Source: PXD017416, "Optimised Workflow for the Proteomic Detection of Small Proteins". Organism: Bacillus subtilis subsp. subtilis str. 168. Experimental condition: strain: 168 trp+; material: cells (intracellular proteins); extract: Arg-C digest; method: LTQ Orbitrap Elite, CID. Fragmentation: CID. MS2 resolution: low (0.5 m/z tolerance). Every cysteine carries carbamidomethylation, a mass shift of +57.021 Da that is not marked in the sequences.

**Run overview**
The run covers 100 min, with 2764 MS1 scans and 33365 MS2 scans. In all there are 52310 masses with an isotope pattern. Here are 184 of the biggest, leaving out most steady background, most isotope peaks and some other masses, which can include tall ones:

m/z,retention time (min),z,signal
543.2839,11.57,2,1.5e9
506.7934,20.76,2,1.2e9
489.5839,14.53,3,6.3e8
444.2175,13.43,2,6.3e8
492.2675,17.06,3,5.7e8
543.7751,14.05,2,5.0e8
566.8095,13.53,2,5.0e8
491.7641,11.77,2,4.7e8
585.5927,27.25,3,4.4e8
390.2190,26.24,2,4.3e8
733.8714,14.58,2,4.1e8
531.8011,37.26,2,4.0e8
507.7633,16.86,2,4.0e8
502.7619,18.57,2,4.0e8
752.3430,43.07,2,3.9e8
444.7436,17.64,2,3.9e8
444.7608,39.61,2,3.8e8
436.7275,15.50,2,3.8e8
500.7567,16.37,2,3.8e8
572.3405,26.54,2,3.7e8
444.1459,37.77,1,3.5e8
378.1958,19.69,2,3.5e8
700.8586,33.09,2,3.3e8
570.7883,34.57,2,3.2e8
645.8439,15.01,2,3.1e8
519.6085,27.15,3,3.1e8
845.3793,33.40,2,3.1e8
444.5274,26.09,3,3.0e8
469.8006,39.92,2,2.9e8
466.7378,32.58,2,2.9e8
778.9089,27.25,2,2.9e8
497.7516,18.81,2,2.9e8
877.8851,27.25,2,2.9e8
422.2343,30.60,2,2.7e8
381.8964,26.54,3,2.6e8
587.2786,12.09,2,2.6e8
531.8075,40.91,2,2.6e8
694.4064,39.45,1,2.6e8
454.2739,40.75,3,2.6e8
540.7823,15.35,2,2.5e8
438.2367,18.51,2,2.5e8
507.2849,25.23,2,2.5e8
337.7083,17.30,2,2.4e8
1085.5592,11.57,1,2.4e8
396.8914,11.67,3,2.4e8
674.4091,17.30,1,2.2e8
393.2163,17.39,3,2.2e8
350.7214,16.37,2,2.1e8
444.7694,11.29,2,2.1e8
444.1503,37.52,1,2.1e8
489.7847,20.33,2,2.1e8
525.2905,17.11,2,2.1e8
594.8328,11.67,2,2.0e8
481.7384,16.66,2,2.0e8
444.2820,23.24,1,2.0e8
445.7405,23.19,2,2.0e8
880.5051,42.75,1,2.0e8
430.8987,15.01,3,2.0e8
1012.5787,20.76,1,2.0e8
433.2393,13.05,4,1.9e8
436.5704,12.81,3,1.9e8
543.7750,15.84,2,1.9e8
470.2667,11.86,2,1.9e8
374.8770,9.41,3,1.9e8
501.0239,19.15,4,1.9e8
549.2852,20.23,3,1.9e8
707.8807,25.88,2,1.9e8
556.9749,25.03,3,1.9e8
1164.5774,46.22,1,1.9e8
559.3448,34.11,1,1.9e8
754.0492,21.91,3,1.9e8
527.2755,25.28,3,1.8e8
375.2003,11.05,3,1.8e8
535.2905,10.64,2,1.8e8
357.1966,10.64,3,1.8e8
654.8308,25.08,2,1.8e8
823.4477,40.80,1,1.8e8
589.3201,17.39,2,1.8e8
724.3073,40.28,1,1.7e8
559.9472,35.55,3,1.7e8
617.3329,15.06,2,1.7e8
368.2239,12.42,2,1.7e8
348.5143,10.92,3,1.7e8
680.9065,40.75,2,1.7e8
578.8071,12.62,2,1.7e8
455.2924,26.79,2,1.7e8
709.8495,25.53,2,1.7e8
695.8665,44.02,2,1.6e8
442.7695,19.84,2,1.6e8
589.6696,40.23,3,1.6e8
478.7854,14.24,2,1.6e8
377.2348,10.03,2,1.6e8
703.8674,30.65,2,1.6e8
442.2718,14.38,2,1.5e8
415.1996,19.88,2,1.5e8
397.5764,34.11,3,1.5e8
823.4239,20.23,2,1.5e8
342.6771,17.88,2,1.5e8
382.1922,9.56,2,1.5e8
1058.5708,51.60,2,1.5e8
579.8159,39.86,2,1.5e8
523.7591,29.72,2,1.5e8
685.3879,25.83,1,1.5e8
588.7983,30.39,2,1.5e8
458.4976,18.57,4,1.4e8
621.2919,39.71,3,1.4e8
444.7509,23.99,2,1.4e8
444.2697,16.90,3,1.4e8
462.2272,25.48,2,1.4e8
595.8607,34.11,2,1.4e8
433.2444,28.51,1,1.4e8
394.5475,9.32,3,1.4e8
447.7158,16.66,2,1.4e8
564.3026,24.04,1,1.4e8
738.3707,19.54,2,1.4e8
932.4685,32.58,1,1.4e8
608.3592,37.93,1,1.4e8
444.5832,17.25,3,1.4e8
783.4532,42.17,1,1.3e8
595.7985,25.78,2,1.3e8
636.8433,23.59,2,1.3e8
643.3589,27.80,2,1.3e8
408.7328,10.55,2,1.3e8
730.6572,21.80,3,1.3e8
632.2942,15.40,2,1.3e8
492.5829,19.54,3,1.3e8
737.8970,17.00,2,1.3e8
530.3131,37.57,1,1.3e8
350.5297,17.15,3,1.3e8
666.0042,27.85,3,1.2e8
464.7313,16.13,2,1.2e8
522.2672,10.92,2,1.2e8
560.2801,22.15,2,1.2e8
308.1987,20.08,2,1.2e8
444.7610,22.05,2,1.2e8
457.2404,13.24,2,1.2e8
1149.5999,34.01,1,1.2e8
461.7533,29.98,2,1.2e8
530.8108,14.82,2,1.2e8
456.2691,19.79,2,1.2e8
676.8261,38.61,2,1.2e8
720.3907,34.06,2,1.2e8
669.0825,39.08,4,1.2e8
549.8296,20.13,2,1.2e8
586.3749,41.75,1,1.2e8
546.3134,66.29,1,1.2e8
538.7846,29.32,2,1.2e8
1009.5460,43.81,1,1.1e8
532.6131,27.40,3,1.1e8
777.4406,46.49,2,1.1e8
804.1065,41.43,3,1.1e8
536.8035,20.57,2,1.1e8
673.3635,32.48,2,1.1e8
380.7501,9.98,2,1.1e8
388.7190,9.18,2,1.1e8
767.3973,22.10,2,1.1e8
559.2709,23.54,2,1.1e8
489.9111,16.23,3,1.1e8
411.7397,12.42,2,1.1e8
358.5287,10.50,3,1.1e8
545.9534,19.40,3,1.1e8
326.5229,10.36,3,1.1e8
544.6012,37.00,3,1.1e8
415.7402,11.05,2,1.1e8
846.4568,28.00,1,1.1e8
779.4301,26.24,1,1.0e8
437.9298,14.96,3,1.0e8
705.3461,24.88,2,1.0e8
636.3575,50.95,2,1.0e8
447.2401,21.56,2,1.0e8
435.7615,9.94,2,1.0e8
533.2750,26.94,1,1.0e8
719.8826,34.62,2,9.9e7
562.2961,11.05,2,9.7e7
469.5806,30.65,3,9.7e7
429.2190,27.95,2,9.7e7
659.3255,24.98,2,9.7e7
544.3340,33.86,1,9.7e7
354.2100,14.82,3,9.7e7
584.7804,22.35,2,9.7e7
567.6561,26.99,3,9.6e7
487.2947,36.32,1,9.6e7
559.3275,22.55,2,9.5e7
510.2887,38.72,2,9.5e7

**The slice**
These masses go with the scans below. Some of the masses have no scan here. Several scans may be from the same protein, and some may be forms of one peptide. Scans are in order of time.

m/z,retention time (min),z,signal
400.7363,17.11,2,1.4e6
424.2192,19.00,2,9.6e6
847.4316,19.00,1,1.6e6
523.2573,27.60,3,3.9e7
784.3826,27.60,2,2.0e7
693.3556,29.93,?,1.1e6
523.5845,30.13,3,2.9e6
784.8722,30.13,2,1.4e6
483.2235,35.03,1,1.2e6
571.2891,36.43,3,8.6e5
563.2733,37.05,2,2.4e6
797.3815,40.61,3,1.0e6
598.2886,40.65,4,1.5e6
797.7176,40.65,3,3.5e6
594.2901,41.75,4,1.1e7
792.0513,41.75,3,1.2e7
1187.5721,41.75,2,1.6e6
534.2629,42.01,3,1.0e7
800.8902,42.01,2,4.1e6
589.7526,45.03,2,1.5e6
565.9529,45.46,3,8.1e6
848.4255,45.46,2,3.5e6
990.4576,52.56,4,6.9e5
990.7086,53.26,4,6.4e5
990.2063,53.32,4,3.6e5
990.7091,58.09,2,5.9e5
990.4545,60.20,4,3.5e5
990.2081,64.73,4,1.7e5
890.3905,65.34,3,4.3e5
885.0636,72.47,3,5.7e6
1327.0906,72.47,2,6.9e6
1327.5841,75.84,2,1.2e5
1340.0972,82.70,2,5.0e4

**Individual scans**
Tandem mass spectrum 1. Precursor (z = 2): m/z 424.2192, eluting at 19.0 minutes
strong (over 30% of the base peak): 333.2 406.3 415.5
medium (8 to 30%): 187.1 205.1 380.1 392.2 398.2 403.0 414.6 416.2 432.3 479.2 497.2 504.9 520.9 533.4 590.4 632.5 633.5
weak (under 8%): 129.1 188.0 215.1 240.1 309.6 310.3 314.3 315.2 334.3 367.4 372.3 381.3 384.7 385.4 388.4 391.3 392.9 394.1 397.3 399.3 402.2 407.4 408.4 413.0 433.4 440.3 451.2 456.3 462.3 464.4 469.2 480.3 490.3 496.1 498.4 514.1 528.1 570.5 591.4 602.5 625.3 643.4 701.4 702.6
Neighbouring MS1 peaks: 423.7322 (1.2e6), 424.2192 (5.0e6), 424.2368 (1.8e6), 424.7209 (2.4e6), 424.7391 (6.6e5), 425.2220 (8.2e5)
Assignment: EQGTVKW (99%)
From: Cold shock protein CspC (cspC, P39158)
Fragment assignments: 187.1 (y1-H2O), 205.1 (y1), 240.1 (b2-H2O), 333.2 (y2), 398.2 (b4-H2O), 399.3 (b4-H2O M+1), 415.5 (precursor-H2O^2+), 432.3 (y3), 433.4 (y3 M+1), 497.2 (b5-H2O), 498.4 (b5-H2O M+1), 533.4 (y4), 590.4 (y5), 591.4 (y5 M+1), 625.3 (b6-H2O), 643.4 (b6), 701.4 (y6-NH3), 702.6 (y6-NH3 M+1)

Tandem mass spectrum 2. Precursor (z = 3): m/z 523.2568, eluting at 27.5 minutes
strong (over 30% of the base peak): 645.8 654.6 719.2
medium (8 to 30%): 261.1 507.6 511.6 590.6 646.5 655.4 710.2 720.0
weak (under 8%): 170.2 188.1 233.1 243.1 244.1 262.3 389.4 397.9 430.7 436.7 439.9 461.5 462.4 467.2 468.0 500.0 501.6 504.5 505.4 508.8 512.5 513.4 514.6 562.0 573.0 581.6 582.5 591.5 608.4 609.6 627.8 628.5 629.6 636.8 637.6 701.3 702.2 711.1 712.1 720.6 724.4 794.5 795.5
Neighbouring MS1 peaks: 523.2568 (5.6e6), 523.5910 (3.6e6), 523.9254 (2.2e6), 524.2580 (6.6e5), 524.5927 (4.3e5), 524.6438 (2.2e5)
Assignment: MEQGTVKWFNAEK (99%)
From: Cold shock protein CspC (cspC, P39158)
Fragment assignments: 261.1 (b2), 397.9 (y6^2+), 461.5 (y4), 511.6 (y8^2+), 562.0 (y9^2+), 590.6 (y10^2+), 608.4 (y5), 609.6 (y5 M+1), 628.5 (b6-H2O), 629.6 (b6-H2O M+1), 645.8 (y11-H2O^2+), 654.6 (y11^2+), 710.2 (y12-H2O^2+), 719.2 (y12^2+), 794.5 (y6), 795.5 (y6 M+1)

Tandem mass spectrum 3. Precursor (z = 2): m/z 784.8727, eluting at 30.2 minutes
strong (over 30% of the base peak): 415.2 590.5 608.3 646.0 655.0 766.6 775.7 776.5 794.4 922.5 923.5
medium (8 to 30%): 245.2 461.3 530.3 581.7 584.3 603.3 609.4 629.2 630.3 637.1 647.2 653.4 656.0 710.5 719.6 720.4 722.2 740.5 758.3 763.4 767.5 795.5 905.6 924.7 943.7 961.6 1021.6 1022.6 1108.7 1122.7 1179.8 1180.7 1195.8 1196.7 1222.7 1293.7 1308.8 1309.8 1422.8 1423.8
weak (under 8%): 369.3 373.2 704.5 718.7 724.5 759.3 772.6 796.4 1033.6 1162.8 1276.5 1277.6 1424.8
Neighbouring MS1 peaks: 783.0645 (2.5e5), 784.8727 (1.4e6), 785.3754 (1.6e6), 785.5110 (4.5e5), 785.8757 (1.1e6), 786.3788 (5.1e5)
Relative to scan 2, the neutral mass is about 0.98 Da heavier. The peaks in common include scan 2's y4, y5, y6, y10^2+, y11^2+ and y12^2+.
Assignment: MEQ(deam)GTVKWFNAEK (98%)
From: Cold shock protein CspC (cspC, P39158)
Fragment assignments: 373.2 (b3-NH3), 461.3 (y4), 530.3 (b5-H2O), 590.5 (y10^2+), 608.3 (y5), 609.4 (y5 M+1), 629.2 (b6-H2O), 646.0 (y11-H2O^2+), 655.0 (y11^2+), 719.6 (y12^2+), 758.3 (b7-NH3), 775.7 (precursor-H2O^2+), 794.4 (y6), 795.5 (y6 M+1), 922.5 (y7), 923.5 (y7 M+1), 961.6 (b8), 1021.6 (y8), 1022.6 (y8 M+1), 1108.7 (b9), 1122.7 (y9), 1162.8 (y10-NH3), 1179.8 (y10), 1180.7 (y10 M+1), 1222.7 (b10), 1276.5 (b11-NH3), 1277.6 (b11-NH3 M+1), 1293.7 (b11), 1308.8 (y11), 1309.8 (y11 M+1), 1422.8 (b12), 1423.8 (b12 M+1)

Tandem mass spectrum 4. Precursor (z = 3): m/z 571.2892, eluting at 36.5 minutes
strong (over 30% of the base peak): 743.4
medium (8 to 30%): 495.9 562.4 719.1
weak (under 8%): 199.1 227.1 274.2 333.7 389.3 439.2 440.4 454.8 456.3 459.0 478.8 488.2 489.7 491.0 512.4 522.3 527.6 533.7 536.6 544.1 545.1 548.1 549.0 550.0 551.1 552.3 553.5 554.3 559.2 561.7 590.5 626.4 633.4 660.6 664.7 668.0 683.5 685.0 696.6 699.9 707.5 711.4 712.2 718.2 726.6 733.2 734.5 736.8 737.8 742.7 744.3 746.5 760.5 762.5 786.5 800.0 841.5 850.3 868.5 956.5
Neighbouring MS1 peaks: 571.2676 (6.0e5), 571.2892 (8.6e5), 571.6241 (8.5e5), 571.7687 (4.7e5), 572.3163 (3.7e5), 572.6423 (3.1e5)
Assignment: LISM(ox)LDDLEAKYER (99%)
From: Uncharacterized protein YfjT (yfjT, O35041)
Fragment assignments: 199.1 (a2), 227.1 (b2), 454.8 (y7^2+), 495.9 (y12^3+), 533.7 (y13^3+), 626.4 (y10^2+), 699.9 (y11^2+), 743.4 (y12^2+), 800.0 (y13^2+)

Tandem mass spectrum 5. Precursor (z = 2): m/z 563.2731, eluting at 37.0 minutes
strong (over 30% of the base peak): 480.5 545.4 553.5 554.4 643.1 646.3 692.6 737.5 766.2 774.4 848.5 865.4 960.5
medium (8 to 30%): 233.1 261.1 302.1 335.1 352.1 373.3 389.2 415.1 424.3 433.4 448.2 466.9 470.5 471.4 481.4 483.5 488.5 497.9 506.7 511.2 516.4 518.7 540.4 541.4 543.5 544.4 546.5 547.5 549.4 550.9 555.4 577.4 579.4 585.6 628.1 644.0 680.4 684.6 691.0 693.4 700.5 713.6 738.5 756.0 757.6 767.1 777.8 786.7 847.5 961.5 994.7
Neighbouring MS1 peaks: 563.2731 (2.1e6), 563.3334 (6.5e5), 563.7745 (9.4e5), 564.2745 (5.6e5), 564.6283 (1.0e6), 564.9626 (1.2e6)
Relative to scan 2, the neutral mass is about 442.22 Da lighter. The peaks in common include scan 2's b2. Moved by the same mass, divided by the ion's charge: scan 2's y6 to 352.1 (y2 here), y11^2+ to 433.4 (y7^2+ here), y12^2+ to 497.9 (y8^2+ here).
Assignment: MEQGTVKWF (99%)
From: Cold shock protein CspC (cspC, P39158)
Fragment assignments: 233.1 (a2), 261.1 (b2), 352.1 (y2), 389.2 (b3), 433.4 (y7^2+), 497.9 (y8^2+), 554.4 (precursor-H2O^2+), 579.4 (y4), 646.3 (b6), 680.4 (y5), 737.5 (y6), 738.5 (y6 M+1), 774.4 (b7), 848.5 (y7-NH3), 865.4 (y7), 960.5 (b8), 961.5 (b8 M+1)

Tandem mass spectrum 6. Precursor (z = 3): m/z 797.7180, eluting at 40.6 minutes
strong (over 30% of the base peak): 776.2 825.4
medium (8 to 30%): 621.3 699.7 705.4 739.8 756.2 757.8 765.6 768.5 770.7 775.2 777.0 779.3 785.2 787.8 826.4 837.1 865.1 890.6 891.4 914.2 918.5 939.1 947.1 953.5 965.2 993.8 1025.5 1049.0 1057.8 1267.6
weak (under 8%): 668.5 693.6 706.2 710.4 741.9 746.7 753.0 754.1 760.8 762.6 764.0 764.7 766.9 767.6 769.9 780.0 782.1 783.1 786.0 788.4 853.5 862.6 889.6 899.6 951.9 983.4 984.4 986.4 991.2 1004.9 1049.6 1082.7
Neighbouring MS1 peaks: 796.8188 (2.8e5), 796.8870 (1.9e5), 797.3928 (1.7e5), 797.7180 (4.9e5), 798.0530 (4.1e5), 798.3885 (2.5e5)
Assignment: M(ox)EQGTVKWFNAEKGFGFIER via the M+1 peak (90%) / M(ox)EQ(deam)GTVKWFNAEKGFGFIER (5%)
The extra dalton could be deamidation or an isotope peak.
From: Cold shock protein CspC (cspC, P39158)
Fragment assignments (first sequence): 621.3 (y5), 768.5 (y6), 825.4 (y7), 826.4 (y7 M+1), 865.1 (y14^2+), 914.2 (b16^2+), 953.5 (y8), 965.2 (y16^2+), 993.8 (y17^2+), 1057.8 (y18^2+), 1082.7 (y9), 1267.6 (y11)

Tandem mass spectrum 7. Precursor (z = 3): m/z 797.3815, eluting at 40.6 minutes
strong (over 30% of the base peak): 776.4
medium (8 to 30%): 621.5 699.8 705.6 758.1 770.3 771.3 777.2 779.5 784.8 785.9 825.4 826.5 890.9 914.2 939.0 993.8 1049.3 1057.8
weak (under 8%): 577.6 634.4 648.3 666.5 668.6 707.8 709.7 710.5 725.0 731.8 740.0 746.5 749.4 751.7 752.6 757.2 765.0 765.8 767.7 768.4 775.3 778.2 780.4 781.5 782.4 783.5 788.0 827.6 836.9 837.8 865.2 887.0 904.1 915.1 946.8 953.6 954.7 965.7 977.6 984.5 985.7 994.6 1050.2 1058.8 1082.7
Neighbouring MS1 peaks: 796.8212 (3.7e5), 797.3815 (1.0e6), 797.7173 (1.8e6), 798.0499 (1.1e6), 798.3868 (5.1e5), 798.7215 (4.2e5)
Assignment: M(ox)EQGTVKWFNAEKGFGFIER (99%)
From: Cold shock protein CspC (cspC, P39158)
Fragment assignments: 621.5 (y5), 705.6 (y18^3+), 768.4 (y6), 825.4 (y7), 826.5 (y7 M+1), 914.2 (b16^2+), 953.6 (y8), 954.7 (y8 M+1), 993.8 (y17^2+), 1057.8 (y18^2+), 1082.7 (y9)

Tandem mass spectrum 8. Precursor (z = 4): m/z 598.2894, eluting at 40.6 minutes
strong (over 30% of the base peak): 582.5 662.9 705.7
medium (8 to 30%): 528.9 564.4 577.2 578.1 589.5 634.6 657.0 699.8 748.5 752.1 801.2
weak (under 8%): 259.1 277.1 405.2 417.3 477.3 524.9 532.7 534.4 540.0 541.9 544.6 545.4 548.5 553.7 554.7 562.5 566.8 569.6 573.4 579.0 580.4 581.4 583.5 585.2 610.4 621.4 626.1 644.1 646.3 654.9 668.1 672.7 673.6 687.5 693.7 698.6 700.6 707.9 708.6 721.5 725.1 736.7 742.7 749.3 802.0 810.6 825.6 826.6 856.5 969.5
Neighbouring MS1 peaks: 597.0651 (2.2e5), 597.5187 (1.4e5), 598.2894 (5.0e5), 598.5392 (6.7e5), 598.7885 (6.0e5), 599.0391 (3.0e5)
The same neutral mass as scan 7, at another charge and at about the same time. The peaks in common include that scan's y5, y7 and y18^3+.
Assignment: M(ox)EQGTVKWFNAEKGFGFIER (99%)
From: Cold shock protein CspC (cspC, P39158)
Fragment assignments: 277.1 (b2), 405.2 (b3), 417.3 (y3), 564.4 (y4), 577.2 (y14^3+ or y10^2+), 621.4 (y5), 634.6 (y11^2+), 654.9 (b11^2+), 662.9 (y17^3+), 705.7 (y18^3+), 748.5 (y19^3+), 801.2 (y13^2+), 825.6 (y7), 826.6 (y7 M+1)

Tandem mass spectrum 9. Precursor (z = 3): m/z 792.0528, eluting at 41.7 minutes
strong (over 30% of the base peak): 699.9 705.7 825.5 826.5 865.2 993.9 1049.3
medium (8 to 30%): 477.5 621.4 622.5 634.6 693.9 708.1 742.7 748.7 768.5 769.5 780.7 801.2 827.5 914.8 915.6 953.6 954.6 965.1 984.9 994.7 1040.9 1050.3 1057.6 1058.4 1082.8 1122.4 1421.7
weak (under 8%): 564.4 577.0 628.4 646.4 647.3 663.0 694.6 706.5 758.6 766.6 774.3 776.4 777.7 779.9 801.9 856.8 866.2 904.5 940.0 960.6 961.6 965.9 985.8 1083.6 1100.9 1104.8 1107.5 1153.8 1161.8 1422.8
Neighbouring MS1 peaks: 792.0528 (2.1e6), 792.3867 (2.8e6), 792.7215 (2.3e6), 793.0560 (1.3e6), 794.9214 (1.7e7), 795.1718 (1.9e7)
Against scan 7, the neutral mass is about 15.99 Da lighter. The peaks in common include scan 7's y5, y6, y7, y8, y9, y17^2+, y18^2+ and y18^3+.
Assignment: MEQGTVKWFNAEKGFGFIER (99%)
From: Cold shock protein CspC (cspC, P39158)
Fragment assignments: 477.5 (y8^2+), 564.4 (y4), 621.4 (y5), 622.5 (y5 M+1), 628.4 (b6-H2O), 634.6 (y11^2+), 646.4 (b6), 705.7 (y18^3+), 708.1 (y12^2+), 748.7 (y19^3+), 766.6 (b13-H2O^2+), 768.5 (y6), 769.5 (y6 M+1), 774.3 (b7), 801.2 (y13^2+), 825.5 (y7), 826.5 (y7 M+1), 865.2 (y14^2+), 914.8 (y15^2+), 953.6 (y8), 954.6 (y8 M+1), 960.6 (b8), 961.6 (b8 M+1), 965.1 (y16^2+), 993.9 (y17^2+), 1057.6 (y18^2+), 1082.8 (y9), 1083.6 (y9 M+1), 1100.9 (b19^2+), 1107.5 (b9), 1122.4 (y19^2+), 1153.8 (y10), 1421.7 (b12), 1422.8 (b12 M+1)

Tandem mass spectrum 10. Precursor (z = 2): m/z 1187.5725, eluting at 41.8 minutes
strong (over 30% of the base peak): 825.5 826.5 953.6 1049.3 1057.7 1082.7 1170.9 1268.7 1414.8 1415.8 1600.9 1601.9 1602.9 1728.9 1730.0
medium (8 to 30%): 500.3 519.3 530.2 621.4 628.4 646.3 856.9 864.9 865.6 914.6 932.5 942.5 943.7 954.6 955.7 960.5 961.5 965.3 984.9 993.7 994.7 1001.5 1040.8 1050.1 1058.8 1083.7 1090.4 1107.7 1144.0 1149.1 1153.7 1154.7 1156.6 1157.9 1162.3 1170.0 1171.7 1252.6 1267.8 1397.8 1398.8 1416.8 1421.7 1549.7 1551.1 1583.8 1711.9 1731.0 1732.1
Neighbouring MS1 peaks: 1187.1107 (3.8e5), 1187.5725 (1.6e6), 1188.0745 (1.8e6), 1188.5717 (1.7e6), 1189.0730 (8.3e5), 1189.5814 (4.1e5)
Same neutral mass as scan 9, at another charge and at about the same time. Shared peaks include that scan's y8, y9, y10, y14^2+, y15^2+, y16^2+, y17^2+ and y18^2+.
Assignment: MEQGTVKWFNAEKGFGFIER (99%)
From: Cold shock protein CspC (cspC, P39158)
Fragment assignments: 519.3 (a5), 530.2 (b5-NH3), 621.4 (y5), 628.4 (b6-H2O), 646.3 (b6), 825.5 (y7), 826.5 (y7 M+1), 864.9 (y14^2+), 914.6 (y15^2+), 932.5 (a8), 942.5 (b8-H2O), 943.7 (b8-H2O M+1), 953.6 (y8), 954.6 (y8 M+1), 960.5 (b8), 965.3 (y16^2+), 993.7 (y17^2+), 1057.7 (y18^2+), 1082.7 (y9), 1083.7 (y9 M+1), 1107.7 (b9), 1153.7 (y10), 1267.8 (y11), 1414.8 (y12), 1415.8 (y12 M+1), 1421.7 (b12), 1549.7 (b13), 1583.8 (y13-NH3), 1600.9 (y13), 1601.9 (y13 M+1), 1711.9 (y14-NH3), 1728.9 (y14), 1730.0 (y14 M+1)

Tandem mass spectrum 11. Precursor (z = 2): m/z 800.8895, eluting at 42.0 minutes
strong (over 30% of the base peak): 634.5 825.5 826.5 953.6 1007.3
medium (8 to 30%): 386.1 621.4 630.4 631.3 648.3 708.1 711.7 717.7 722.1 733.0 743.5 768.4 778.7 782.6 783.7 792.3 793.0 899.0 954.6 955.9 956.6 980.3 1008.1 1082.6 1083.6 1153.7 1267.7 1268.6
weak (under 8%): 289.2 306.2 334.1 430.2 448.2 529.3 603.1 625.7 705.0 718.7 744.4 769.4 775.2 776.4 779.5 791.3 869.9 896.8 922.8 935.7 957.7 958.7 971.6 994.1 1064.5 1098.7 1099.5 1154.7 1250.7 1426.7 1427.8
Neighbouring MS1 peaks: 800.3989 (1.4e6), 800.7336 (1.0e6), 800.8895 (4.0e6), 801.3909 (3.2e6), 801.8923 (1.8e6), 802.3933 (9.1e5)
Against scan 10, this peptide measures about 773.37 Da lighter. Shared peaks include scan 10's y5, y7, y8, y9, y10 and y11. Shifted by that mass: that scan's b9 to 334.1 (b2 here), b12 to 648.3 (b5 here), b13 to 776.4 (b6 here).
Assignment: WFNAEKGFGFIER (99%)
From: Cold shock protein CspC (cspC, P39158)
Fragment assignments: 306.2 (a2), 334.1 (b2), 430.2 (b3-H2O), 448.2 (b3), 621.4 (y5), 630.4 (b5-H2O), 634.5 (y11^2+), 648.3 (b5), 708.1 (y12^2+), 768.4 (y6), 769.4 (y6 M+1), 776.4 (b6), 825.5 (y7), 826.5 (y7 M+1), 953.6 (y8), 954.6 (y8 M+1), 1064.5 (y9-H2O), 1082.6 (y9), 1083.6 (y9 M+1), 1153.7 (y10), 1154.7 (y10 M+1), 1250.7 (y11-NH3), 1267.7 (y11), 1268.6 (y11 M+1), 1426.7 (b12), 1427.8 (b12 M+1)

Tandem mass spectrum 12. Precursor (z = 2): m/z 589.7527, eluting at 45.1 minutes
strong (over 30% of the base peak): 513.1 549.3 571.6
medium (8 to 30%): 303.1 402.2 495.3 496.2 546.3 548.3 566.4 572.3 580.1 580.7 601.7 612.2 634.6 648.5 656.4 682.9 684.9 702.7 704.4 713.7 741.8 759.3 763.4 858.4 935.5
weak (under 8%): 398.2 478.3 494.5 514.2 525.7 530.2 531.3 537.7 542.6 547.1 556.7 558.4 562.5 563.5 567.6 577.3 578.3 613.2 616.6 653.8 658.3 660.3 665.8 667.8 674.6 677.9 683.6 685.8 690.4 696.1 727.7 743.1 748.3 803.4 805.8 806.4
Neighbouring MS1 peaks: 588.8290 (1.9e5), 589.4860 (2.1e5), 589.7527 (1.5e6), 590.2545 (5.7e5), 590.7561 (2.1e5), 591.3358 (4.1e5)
Assignment: ENGDDVFVHF (99%)
From: Cold shock protein CspC (cspC, P39158)
Fragment assignments: 303.1 (y2), 398.2 (b4-H2O), 402.2 (y3), 513.1 (b5-H2O), 549.3 (y4), 580.7 (precursor-H2O^2+), 612.2 (b6-H2O), 648.5 (y5), 759.3 (b7-H2O), 763.4 (y6), 858.4 (b8-H2O), 935.5 (y8)

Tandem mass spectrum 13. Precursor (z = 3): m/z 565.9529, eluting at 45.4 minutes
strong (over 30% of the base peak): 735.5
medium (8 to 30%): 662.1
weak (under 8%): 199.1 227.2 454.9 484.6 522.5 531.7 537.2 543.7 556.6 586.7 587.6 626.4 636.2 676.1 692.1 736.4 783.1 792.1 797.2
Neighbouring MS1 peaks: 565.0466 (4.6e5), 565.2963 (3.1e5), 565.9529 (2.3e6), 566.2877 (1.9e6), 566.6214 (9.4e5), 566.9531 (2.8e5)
Against scan 4, this peptide measures about 16.01 Da lighter. The peaks in common include scan 4's b2 and y10^2+. Moved by the same mass, divided by the ion's charge: scan 4's y11^2+ to 692.1, y12^2+ to 735.5, y13^2+ to 792.1.
Assignment: LISMLDDLEAKYER (90%)
From: Uncharacterized protein YfjT (yfjT, O35041)
Fragment assignments: 199.1 (a2), 227.2 (b2), 626.4 (y10^2+), 692.1 (y11^2+), 735.5 (y12^2+), 792.1 (y13^2+)

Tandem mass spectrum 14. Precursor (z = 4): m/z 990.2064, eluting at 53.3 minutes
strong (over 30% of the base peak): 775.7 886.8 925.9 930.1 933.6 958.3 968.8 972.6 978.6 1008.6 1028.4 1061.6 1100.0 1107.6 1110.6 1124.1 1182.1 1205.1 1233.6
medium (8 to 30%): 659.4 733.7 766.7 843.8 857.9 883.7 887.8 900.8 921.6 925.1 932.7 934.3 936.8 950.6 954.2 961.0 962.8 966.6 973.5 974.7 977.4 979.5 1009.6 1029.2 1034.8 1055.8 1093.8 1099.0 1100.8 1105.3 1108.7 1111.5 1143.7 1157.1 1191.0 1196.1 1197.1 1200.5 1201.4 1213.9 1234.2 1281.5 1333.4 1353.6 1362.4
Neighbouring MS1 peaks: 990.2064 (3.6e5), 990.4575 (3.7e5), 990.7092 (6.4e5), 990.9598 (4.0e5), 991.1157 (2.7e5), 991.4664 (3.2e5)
Assignment: ENGDDVFVHFSAIQSDGFKSLDEGQKVSFDVEQGAR (90%)
From: Cold shock protein CspC (cspC, P39158)
Fragment assignments: 659.4 (y6), 775.7 (y14^2+), 921.6 (y8), 933.6 (y26^3+), 1008.6 (y9), 1009.6 (y9 M+1), 1028.4 (y28^3+), 1061.6 (y29^3+ or y19-H2O^2+), 1099.0 (y20^2+), 1107.6 (y10), 1108.7 (y10 M+1), 1200.5 (y22^2+), 1205.1 (b22^2+), 1362.4 (b25^2+)

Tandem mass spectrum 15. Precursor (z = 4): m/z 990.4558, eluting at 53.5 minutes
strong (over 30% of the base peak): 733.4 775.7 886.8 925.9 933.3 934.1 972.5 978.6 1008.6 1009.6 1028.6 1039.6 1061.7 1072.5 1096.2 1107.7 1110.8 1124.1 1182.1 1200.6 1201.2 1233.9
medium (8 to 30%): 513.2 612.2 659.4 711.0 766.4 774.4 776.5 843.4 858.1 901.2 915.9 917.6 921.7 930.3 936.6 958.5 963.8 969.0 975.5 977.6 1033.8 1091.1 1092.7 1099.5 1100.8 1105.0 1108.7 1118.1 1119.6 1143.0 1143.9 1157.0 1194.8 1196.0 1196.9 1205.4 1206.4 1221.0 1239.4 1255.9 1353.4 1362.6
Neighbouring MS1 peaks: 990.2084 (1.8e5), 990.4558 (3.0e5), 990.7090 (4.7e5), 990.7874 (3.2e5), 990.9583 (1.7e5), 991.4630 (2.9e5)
Against scan 14, this peptide measures about 1.00 Da heavier. Shared peaks include scan 14's b25^2+, y6, y8, y9, y10, y20^2+, y22^2+ and y28^3+.
Assignment: ENGDDVFVHFSAIQSDGFKSLDEGQ(deam)KVSFDVEQGAR (70%)
From: Cold shock protein CspC (cspC, P39158), if the peptide is right
Fragment assignments: 513.2 (b5-H2O), 612.2 (b6-H2O), 659.4 (y6), 733.4 (y20^3+), 774.4 (y7), 921.7 (y8), 1008.6 (y9), 1009.6 (y9 M+1), 1028.6 (y28^3+), 1061.7 (y29^3+), 1099.5 (y20^2+), 1107.7 (y10), 1108.7 (y10 M+1), 1110.8 (y30^3+), 1157.0 (y21^2+), 1182.1 (y32^3+), 1200.6 (y22^2+), 1205.4 (b22^2+), 1362.6 (b25^2+)

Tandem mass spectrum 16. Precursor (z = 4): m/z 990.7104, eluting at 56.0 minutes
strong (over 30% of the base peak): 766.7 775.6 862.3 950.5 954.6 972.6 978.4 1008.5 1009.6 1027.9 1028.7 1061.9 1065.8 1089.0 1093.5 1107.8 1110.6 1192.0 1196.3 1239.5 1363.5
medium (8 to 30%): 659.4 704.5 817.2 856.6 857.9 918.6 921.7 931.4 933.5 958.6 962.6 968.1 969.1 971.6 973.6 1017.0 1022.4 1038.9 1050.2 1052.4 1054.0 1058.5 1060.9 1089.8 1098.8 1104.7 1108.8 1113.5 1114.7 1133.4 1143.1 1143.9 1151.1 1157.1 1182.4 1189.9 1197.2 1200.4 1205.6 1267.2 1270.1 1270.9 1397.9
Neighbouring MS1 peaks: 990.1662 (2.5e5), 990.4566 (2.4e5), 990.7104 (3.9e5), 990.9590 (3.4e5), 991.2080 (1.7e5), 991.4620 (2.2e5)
Assignment: EN(deam)GDDVFVHFSAIQSDGFKSLDEGQ(deam)KVSFDVEQGAR (35%) / ENGDDVFVHFSAIQ(deam)SDGFKSLDEGQKVSFDVEQGAR via the M+1 peak (20%) / ENGDDVFVHFSAIQSDGFKSLDEGQ(deam)KVSFDVEQGAR via the M+1 peak (20%) / ENGDDVFVHFSAIQ(deam)SDGFKSLDEGQ(deam)KVSFDVEQGAR (5%)
From: Cold shock protein CspC (cspC, P39158)
Fragment assignments (first sequence): 659.4 (y6), 1008.5 (y9), 1009.6 (y9 M+1), 1028.7 (y28^3+), 1107.8 (y10), 1108.8 (y10 M+1), 1110.6 (y30^3+), 1157.1 (y21^2+), 1205.6 (b22^2+), 1239.5 (y34^3+), 1270.1 (b23^2+), 1363.5 (b25^2+)

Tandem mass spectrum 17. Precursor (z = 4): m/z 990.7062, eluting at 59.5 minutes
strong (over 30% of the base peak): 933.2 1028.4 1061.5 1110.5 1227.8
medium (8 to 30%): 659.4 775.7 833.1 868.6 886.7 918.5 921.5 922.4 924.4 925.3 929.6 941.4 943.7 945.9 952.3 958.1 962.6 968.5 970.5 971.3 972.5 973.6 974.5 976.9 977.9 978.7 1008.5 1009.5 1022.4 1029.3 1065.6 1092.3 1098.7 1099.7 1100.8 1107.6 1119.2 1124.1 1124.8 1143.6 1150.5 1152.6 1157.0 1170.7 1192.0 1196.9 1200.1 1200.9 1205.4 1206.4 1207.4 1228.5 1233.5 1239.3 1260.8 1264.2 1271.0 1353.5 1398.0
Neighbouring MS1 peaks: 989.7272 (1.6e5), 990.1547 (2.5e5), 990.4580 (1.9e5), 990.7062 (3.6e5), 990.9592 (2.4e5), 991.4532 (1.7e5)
Assignment: EN(deam)GDDVFVHFSAIQSDGFKSLDEGQKVSFDVEQGAR via the M+1 peak (70%) / EN(deam)GDDVFVHFSAIQSDGFKSLDEGQ(deam)KVSFDVEQGAR (10%) / EN(deam)GDDVFVHFSAIQ(deam)SDGFKSLDEGQKVSFDVEQGAR (5%)
From: Cold shock protein CspC (cspC, P39158)
Fragment assignments (first sequence): 659.4 (y6), 921.5 (y8), 933.2 (y17^2+), 1008.5 (y9), 1009.5 (y9 M+1), 1028.4 (y28^3+), 1061.5 (y29^3+ or y19-H2O^2+), 1107.6 (y10), 1110.5 (y30^3+), 1143.6 (b10-H2O or y31^3+), 1200.1 (y22^2+), 1264.2 (y23^2+)

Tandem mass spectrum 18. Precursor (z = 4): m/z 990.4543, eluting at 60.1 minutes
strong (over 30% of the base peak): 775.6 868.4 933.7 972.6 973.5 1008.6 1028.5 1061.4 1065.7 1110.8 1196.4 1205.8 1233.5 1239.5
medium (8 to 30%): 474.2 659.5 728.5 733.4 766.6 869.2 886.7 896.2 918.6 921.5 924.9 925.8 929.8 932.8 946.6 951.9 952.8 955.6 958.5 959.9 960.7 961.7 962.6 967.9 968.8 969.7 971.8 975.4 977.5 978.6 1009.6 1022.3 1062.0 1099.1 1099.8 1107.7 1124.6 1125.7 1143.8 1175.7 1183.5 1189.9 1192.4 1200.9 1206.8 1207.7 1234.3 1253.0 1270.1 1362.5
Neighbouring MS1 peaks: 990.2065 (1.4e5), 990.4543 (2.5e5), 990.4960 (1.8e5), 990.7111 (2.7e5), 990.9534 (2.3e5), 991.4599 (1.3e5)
Against scan 14, the neutral mass is about 0.99 Da heavier. Shared peaks include that scan's y6, y8, y9, y10, y14^2+, y20^2+, y26^3+ and y28^3+.
Assignment: EN(deam)GDDVFVHFSAIQSDGFKSLDEGQKVSFDVEQGAR (55%) / ENGDDVFVHFSAIQSDGFKSLDEGQKVSFDVEQGAR via the M+1 peak (15%) / ENGDDVFVHFSAIQ(deam)SDGFKSLDEGQKVSFDVEQGAR (10%)
From: Cold shock protein CspC (cspC, P39158)
Fragment assignments (first sequence): 659.5 (y6), 733.4 (y20^3+), 775.6 (y14^2+), 921.5 (y8), 933.7 (y26^3+), 1008.6 (y9), 1009.6 (y9 M+1), 1028.5 (y28^3+), 1061.4 (y29^3+), 1099.1 (y20^2+), 1107.7 (y10), 1205.8 (b22^2+), 1270.1 (b23^2+)

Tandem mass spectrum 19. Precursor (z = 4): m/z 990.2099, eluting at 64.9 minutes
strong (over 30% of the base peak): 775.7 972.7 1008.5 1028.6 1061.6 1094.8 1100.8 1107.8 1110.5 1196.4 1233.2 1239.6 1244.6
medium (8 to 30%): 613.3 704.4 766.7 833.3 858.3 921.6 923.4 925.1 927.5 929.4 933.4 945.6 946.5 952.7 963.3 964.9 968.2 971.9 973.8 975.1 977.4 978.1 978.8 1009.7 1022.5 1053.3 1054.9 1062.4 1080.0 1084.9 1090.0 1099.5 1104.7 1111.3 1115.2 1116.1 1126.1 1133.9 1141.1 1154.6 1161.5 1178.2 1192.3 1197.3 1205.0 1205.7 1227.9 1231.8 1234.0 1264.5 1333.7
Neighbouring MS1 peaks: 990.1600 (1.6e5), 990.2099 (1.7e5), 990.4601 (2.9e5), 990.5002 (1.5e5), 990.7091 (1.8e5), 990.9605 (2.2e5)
The same precursor as scan 14, but 12 min later. The peaks in common include scan 14's b22^2+, y8, y9, y10, y14^2+ and y28^3+.
Assignment: ENGDDVFVHFSAIQSDGFKSLDEGQKVSFDVEQGAR (90%)
From: Cold shock protein CspC (cspC, P39158)
Fragment assignments: 775.7 (y14^2+), 858.3 (b8-H2O), 921.6 (y8), 1008.5 (y9), 1009.7 (y9 M+1), 1028.6 (y28^3+), 1061.6 (y29^3+ or y19-H2O^2+), 1100.8 (b30^3+), 1107.8 (y10), 1110.5 (y30^3+), 1205.0 (b22^2+)

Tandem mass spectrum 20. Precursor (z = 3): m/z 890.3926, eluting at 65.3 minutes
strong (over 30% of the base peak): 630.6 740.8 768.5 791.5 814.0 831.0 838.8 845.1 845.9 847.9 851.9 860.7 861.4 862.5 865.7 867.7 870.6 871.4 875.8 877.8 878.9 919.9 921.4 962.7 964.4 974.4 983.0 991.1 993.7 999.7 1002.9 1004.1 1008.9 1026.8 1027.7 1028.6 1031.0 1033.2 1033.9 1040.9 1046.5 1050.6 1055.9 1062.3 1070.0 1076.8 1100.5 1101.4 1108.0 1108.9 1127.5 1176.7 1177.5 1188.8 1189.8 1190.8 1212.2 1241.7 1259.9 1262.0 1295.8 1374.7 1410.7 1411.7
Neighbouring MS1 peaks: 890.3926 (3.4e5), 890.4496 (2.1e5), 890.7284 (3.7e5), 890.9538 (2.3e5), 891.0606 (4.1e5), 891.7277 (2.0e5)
Assignment: LDM(ox)FMNVIDSLDPEATDVEDIDR (45%) / LDMFM(ox)NVIDSLDPEATDVEDIDR (45%)
The fragments leave the site open.
From: Uncharacterized protein YfjT (yfjT, O35041)
Fragment assignments (first sequence): 630.6 (y11^2+), 768.5 (b6), 861.4 (y7), 862.5 (y7 M+1), 962.7 (y8 or b17^2+), 1008.9 (y18^2+), 1076.8 (b19^2+), 1190.8 (b21^2+), 1295.8 (b11), 1374.7 (y12), 1410.7 (b12), 1411.7 (b12 M+1)

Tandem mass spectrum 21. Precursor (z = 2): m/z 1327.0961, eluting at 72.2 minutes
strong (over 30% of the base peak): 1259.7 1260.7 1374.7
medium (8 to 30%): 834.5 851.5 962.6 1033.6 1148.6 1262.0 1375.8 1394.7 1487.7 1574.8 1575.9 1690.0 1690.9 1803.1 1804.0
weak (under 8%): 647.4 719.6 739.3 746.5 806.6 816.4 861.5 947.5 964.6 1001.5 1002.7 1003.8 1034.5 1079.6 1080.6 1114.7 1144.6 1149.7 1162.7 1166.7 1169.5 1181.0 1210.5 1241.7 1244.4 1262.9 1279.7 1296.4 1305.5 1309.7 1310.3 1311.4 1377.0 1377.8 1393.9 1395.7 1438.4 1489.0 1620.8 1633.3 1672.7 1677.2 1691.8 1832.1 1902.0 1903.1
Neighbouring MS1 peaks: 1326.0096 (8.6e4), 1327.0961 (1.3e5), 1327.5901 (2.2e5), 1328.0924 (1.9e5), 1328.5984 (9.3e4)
Assignment: LDMFMNVIDSLDPEATDVEDIDR (99%)
From: Uncharacterized protein YfjT (yfjT, O35041)
Fragment assignments: 647.4 (y5), 746.5 (y6), 834.5 (b7-NH3), 851.5 (b7), 861.5 (y7), 947.5 (b8-NH3), 962.6 (y8), 964.6 (b8), 1033.6 (y9), 1034.5 (y9 M+1), 1079.6 (b9), 1080.6 (b9 M+1), 1144.6 (y10-H2O), 1148.6 (b10-H2O), 1162.7 (y10), 1166.7 (b10), 1241.7 (y11-H2O), 1259.7 (y11), 1260.7 (y11 M+1), 1279.7 (b11), 1374.7 (y12), 1375.8 (y12 M+1), 1394.7 (b12), 1395.7 (b12 M+1), 1487.7 (y13), 1574.8 (y14), 1575.9 (y14 M+1), 1620.8 (b14), 1690.0 (y15), 1690.9 (y15 M+1), 1691.8 (b15), 1803.1 (y16), 1804.0 (y16 M+1), 1902.0 (y17), 1903.1 (y17 M+1)

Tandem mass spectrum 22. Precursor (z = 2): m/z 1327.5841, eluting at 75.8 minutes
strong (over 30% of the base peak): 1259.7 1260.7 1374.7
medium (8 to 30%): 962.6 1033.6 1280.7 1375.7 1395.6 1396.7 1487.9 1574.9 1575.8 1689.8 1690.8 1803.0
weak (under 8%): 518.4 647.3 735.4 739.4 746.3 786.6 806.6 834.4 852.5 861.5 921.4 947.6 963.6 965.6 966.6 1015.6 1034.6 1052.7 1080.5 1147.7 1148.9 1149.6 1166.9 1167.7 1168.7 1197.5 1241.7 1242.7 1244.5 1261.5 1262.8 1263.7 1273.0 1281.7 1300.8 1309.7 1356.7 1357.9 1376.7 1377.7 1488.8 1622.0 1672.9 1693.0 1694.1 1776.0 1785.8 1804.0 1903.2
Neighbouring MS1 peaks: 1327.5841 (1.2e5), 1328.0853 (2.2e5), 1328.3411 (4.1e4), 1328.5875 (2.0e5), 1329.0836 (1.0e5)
Against scan 21, the neutral mass is about 0.98 Da heavier. Recurring here: scan 21's y8, y9, y11, y12, y13, y14, y15 and y16.
Assignment: LDMFMN(deam)VIDSLDPEATDVEDIDR (85%)
From: Uncharacterized protein YfjT (yfjT, O35041)
Fragment assignments: 518.4 (y4), 647.3 (y5), 746.3 (y6), 834.4 (b7-H2O), 852.5 (b7), 861.5 (y7), 947.6 (b8-H2O), 962.6 (y8), 963.6 (y8 M+1), 965.6 (b8), 966.6 (b8 M+1), 1015.6 (y9-H2O), 1033.6 (y9), 1034.6 (y9 M+1), 1052.7 (a9), 1080.5 (b9), 1149.6 (b10-H2O), 1167.7 (b10), 1168.7 (b10 M+1), 1241.7 (y11-H2O), 1242.7 (y11-H2O M+1), 1259.7 (y11), 1260.7 (y11 M+1), 1280.7 (b11), 1281.7 (b11 M+1), 1356.7 (y12-H2O), 1374.7 (y12), 1375.7 (y12 M+1), 1377.7 (b12-H2O), 1395.6 (b12), 1396.7 (b12 M+1), 1487.9 (y13), 1488.8 (y13 M+1), 1574.9 (y14), 1575.8 (y14 M+1), 1689.8 (y15), 1690.8 (y15 M+1), 1693.0 (b15), 1694.1 (b15 M+1), 1776.0 (b16-H2O), 1785.8 (y16-NH3), 1803.0 (y16), 1804.0 (y16 M+1)

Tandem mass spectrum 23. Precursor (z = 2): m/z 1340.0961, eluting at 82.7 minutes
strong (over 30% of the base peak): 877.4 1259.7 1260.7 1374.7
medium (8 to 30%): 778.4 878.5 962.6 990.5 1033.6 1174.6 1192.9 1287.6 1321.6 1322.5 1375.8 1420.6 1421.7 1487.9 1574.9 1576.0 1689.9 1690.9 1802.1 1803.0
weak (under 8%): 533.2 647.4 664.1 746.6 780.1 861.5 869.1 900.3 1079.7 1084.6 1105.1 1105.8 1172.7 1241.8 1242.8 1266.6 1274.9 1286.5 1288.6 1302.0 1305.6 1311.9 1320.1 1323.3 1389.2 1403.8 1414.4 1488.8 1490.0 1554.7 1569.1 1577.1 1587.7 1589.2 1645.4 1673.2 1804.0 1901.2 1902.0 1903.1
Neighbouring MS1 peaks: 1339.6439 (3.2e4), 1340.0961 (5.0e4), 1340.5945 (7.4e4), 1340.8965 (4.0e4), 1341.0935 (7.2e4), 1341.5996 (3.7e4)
Relative to scan 21, this peptide measures about 26.00 Da heavier. Shared peaks include scan 21's y9, y11, y12, y13, y14, y15, y16 and y17. Shifted by that mass: that scan's b7 to 877.4, b8 to 990.5, b9 to 1105.8, b10 to 1192.9, b11 to 1305.6.
Assignment: (+26)-LDMFMNVIDSLDPEATDVEDIDR (85%)
From: Uncharacterized protein YfjT (yfjT, O35041)
Fragment assignments: 533.2 (b4), 647.4 (y5), 746.6 (y6), 778.4 (b6), 861.5 (y7), 877.4 (b7), 878.5 (b7 M+1), 962.6 (y8), 990.5 (b8), 1033.6 (y9), 1105.8 (b9), 1174.6 (b10-H2O), 1192.9 (b10), 1241.8 (y11-H2O), 1242.8 (y11-NH3), 1259.7 (y11), 1260.7 (y11 M+1), 1287.6 (b11-H2O), 1305.6 (b11), 1374.7 (y12), 1375.8 (y12 M+1), 1403.8 (b12-NH3), 1420.6 (b12), 1421.7 (b12 M+1), 1487.9 (y13), 1488.8 (y13 M+1), 1574.9 (y14), 1576.0 (y14 M+1), 1689.9 (y15), 1690.9 (y15 M+1), 1802.1 (b16-NH3), 1803.0 (y16), 1804.0 (y16 M+1), 1902.0 (y17), 1903.1 (y17 M+1)

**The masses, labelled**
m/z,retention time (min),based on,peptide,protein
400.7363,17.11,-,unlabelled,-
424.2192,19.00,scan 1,EQGTVKW,cspC
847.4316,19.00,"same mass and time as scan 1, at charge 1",EQGTVKW,cspC
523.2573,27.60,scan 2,MEQGTVKWFNAEK,cspC
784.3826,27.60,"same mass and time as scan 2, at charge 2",MEQGTVKWFNAEK,cspC
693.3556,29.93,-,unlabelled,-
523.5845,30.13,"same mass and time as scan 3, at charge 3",MEQ(deam)GTVKWFNAEK,cspC
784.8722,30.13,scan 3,MEQ(deam)GTVKWFNAEK,cspC
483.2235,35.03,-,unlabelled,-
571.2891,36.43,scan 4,LISM(ox)LDDLEAKYER,yfjT
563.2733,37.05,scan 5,MEQGTVKWF,cspC
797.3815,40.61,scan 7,M(ox)EQGTVKWFNAEKGFGFIER,cspC
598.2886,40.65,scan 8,M(ox)EQGTVKWFNAEKGFGFIER,cspC
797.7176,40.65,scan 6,M(ox)EQGTVKWFNAEKGFGFIER via the M+1 peak,cspC
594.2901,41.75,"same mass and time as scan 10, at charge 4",MEQGTVKWFNAEKGFGFIER,cspC
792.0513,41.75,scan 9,MEQGTVKWFNAEKGFGFIER,cspC
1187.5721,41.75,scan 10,MEQGTVKWFNAEKGFGFIER,cspC
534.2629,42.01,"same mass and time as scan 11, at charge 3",WFNAEKGFGFIER,cspC
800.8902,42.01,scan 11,WFNAEKGFGFIER,cspC
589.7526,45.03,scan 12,ENGDDVFVHF,cspC
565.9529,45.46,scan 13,LISMLDDLEAKYER,yfjT
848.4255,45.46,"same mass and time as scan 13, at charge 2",LISMLDDLEAKYER,yfjT
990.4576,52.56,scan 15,ENGDDVFVHFSAIQSDGFKSLDEGQ(deam)KVSFDVEQGAR (uncertain),"cspC, if the peptide is right"
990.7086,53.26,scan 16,EN(deam)GDDVFVHFSAIQSDGFKSLDEGQ(deam)KVSFDVEQGAR (modification uncertain),cspC
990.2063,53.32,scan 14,ENGDDVFVHFSAIQSDGFKSLDEGQKVSFDVEQGAR,cspC
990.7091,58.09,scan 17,EN(deam)GDDVFVHFSAIQSDGFKSLDEGQKVSFDVEQGAR via the M+1 peak (modification uncertain),cspC
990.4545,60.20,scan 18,EN(deam)GDDVFVHFSAIQSDGFKSLDEGQKVSFDVEQGAR (modification uncertain),cspC
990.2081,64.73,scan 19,ENGDDVFVHFSAIQSDGFKSLDEGQKVSFDVEQGAR,cspC
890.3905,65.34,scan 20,LDM(ox)FMNVIDSLDPEATDVEDIDR (site uncertain),yfjT
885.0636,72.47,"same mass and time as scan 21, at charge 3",LDMFMNVIDSLDPEATDVEDIDR,yfjT
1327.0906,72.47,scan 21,LDMFMNVIDSLDPEATDVEDIDR,yfjT
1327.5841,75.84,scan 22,LDMFMN(deam)VIDSLDPEATDVEDIDR,yfjT
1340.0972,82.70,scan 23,(+26)-LDMFMNVIDSLDPEATDVEDIDR,yfjT

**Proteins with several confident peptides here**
- Scans 1, 2, 3, 5, 6, 7, 8, 9, 10, 11, 12, 14, 16, 17, 18 and 19: 7 peptides of Cold shock protein CspC (cspC, P39158). These scans cover residues 1-56 of its 66 residues. Scan 15 may belong here too.
- Scans 4, 13, 20, 21, 22 and 23: 2 peptides of Uncharacterized protein YfjT (yfjT, O35041). These scans cover residues 19-55 of its 61 residues.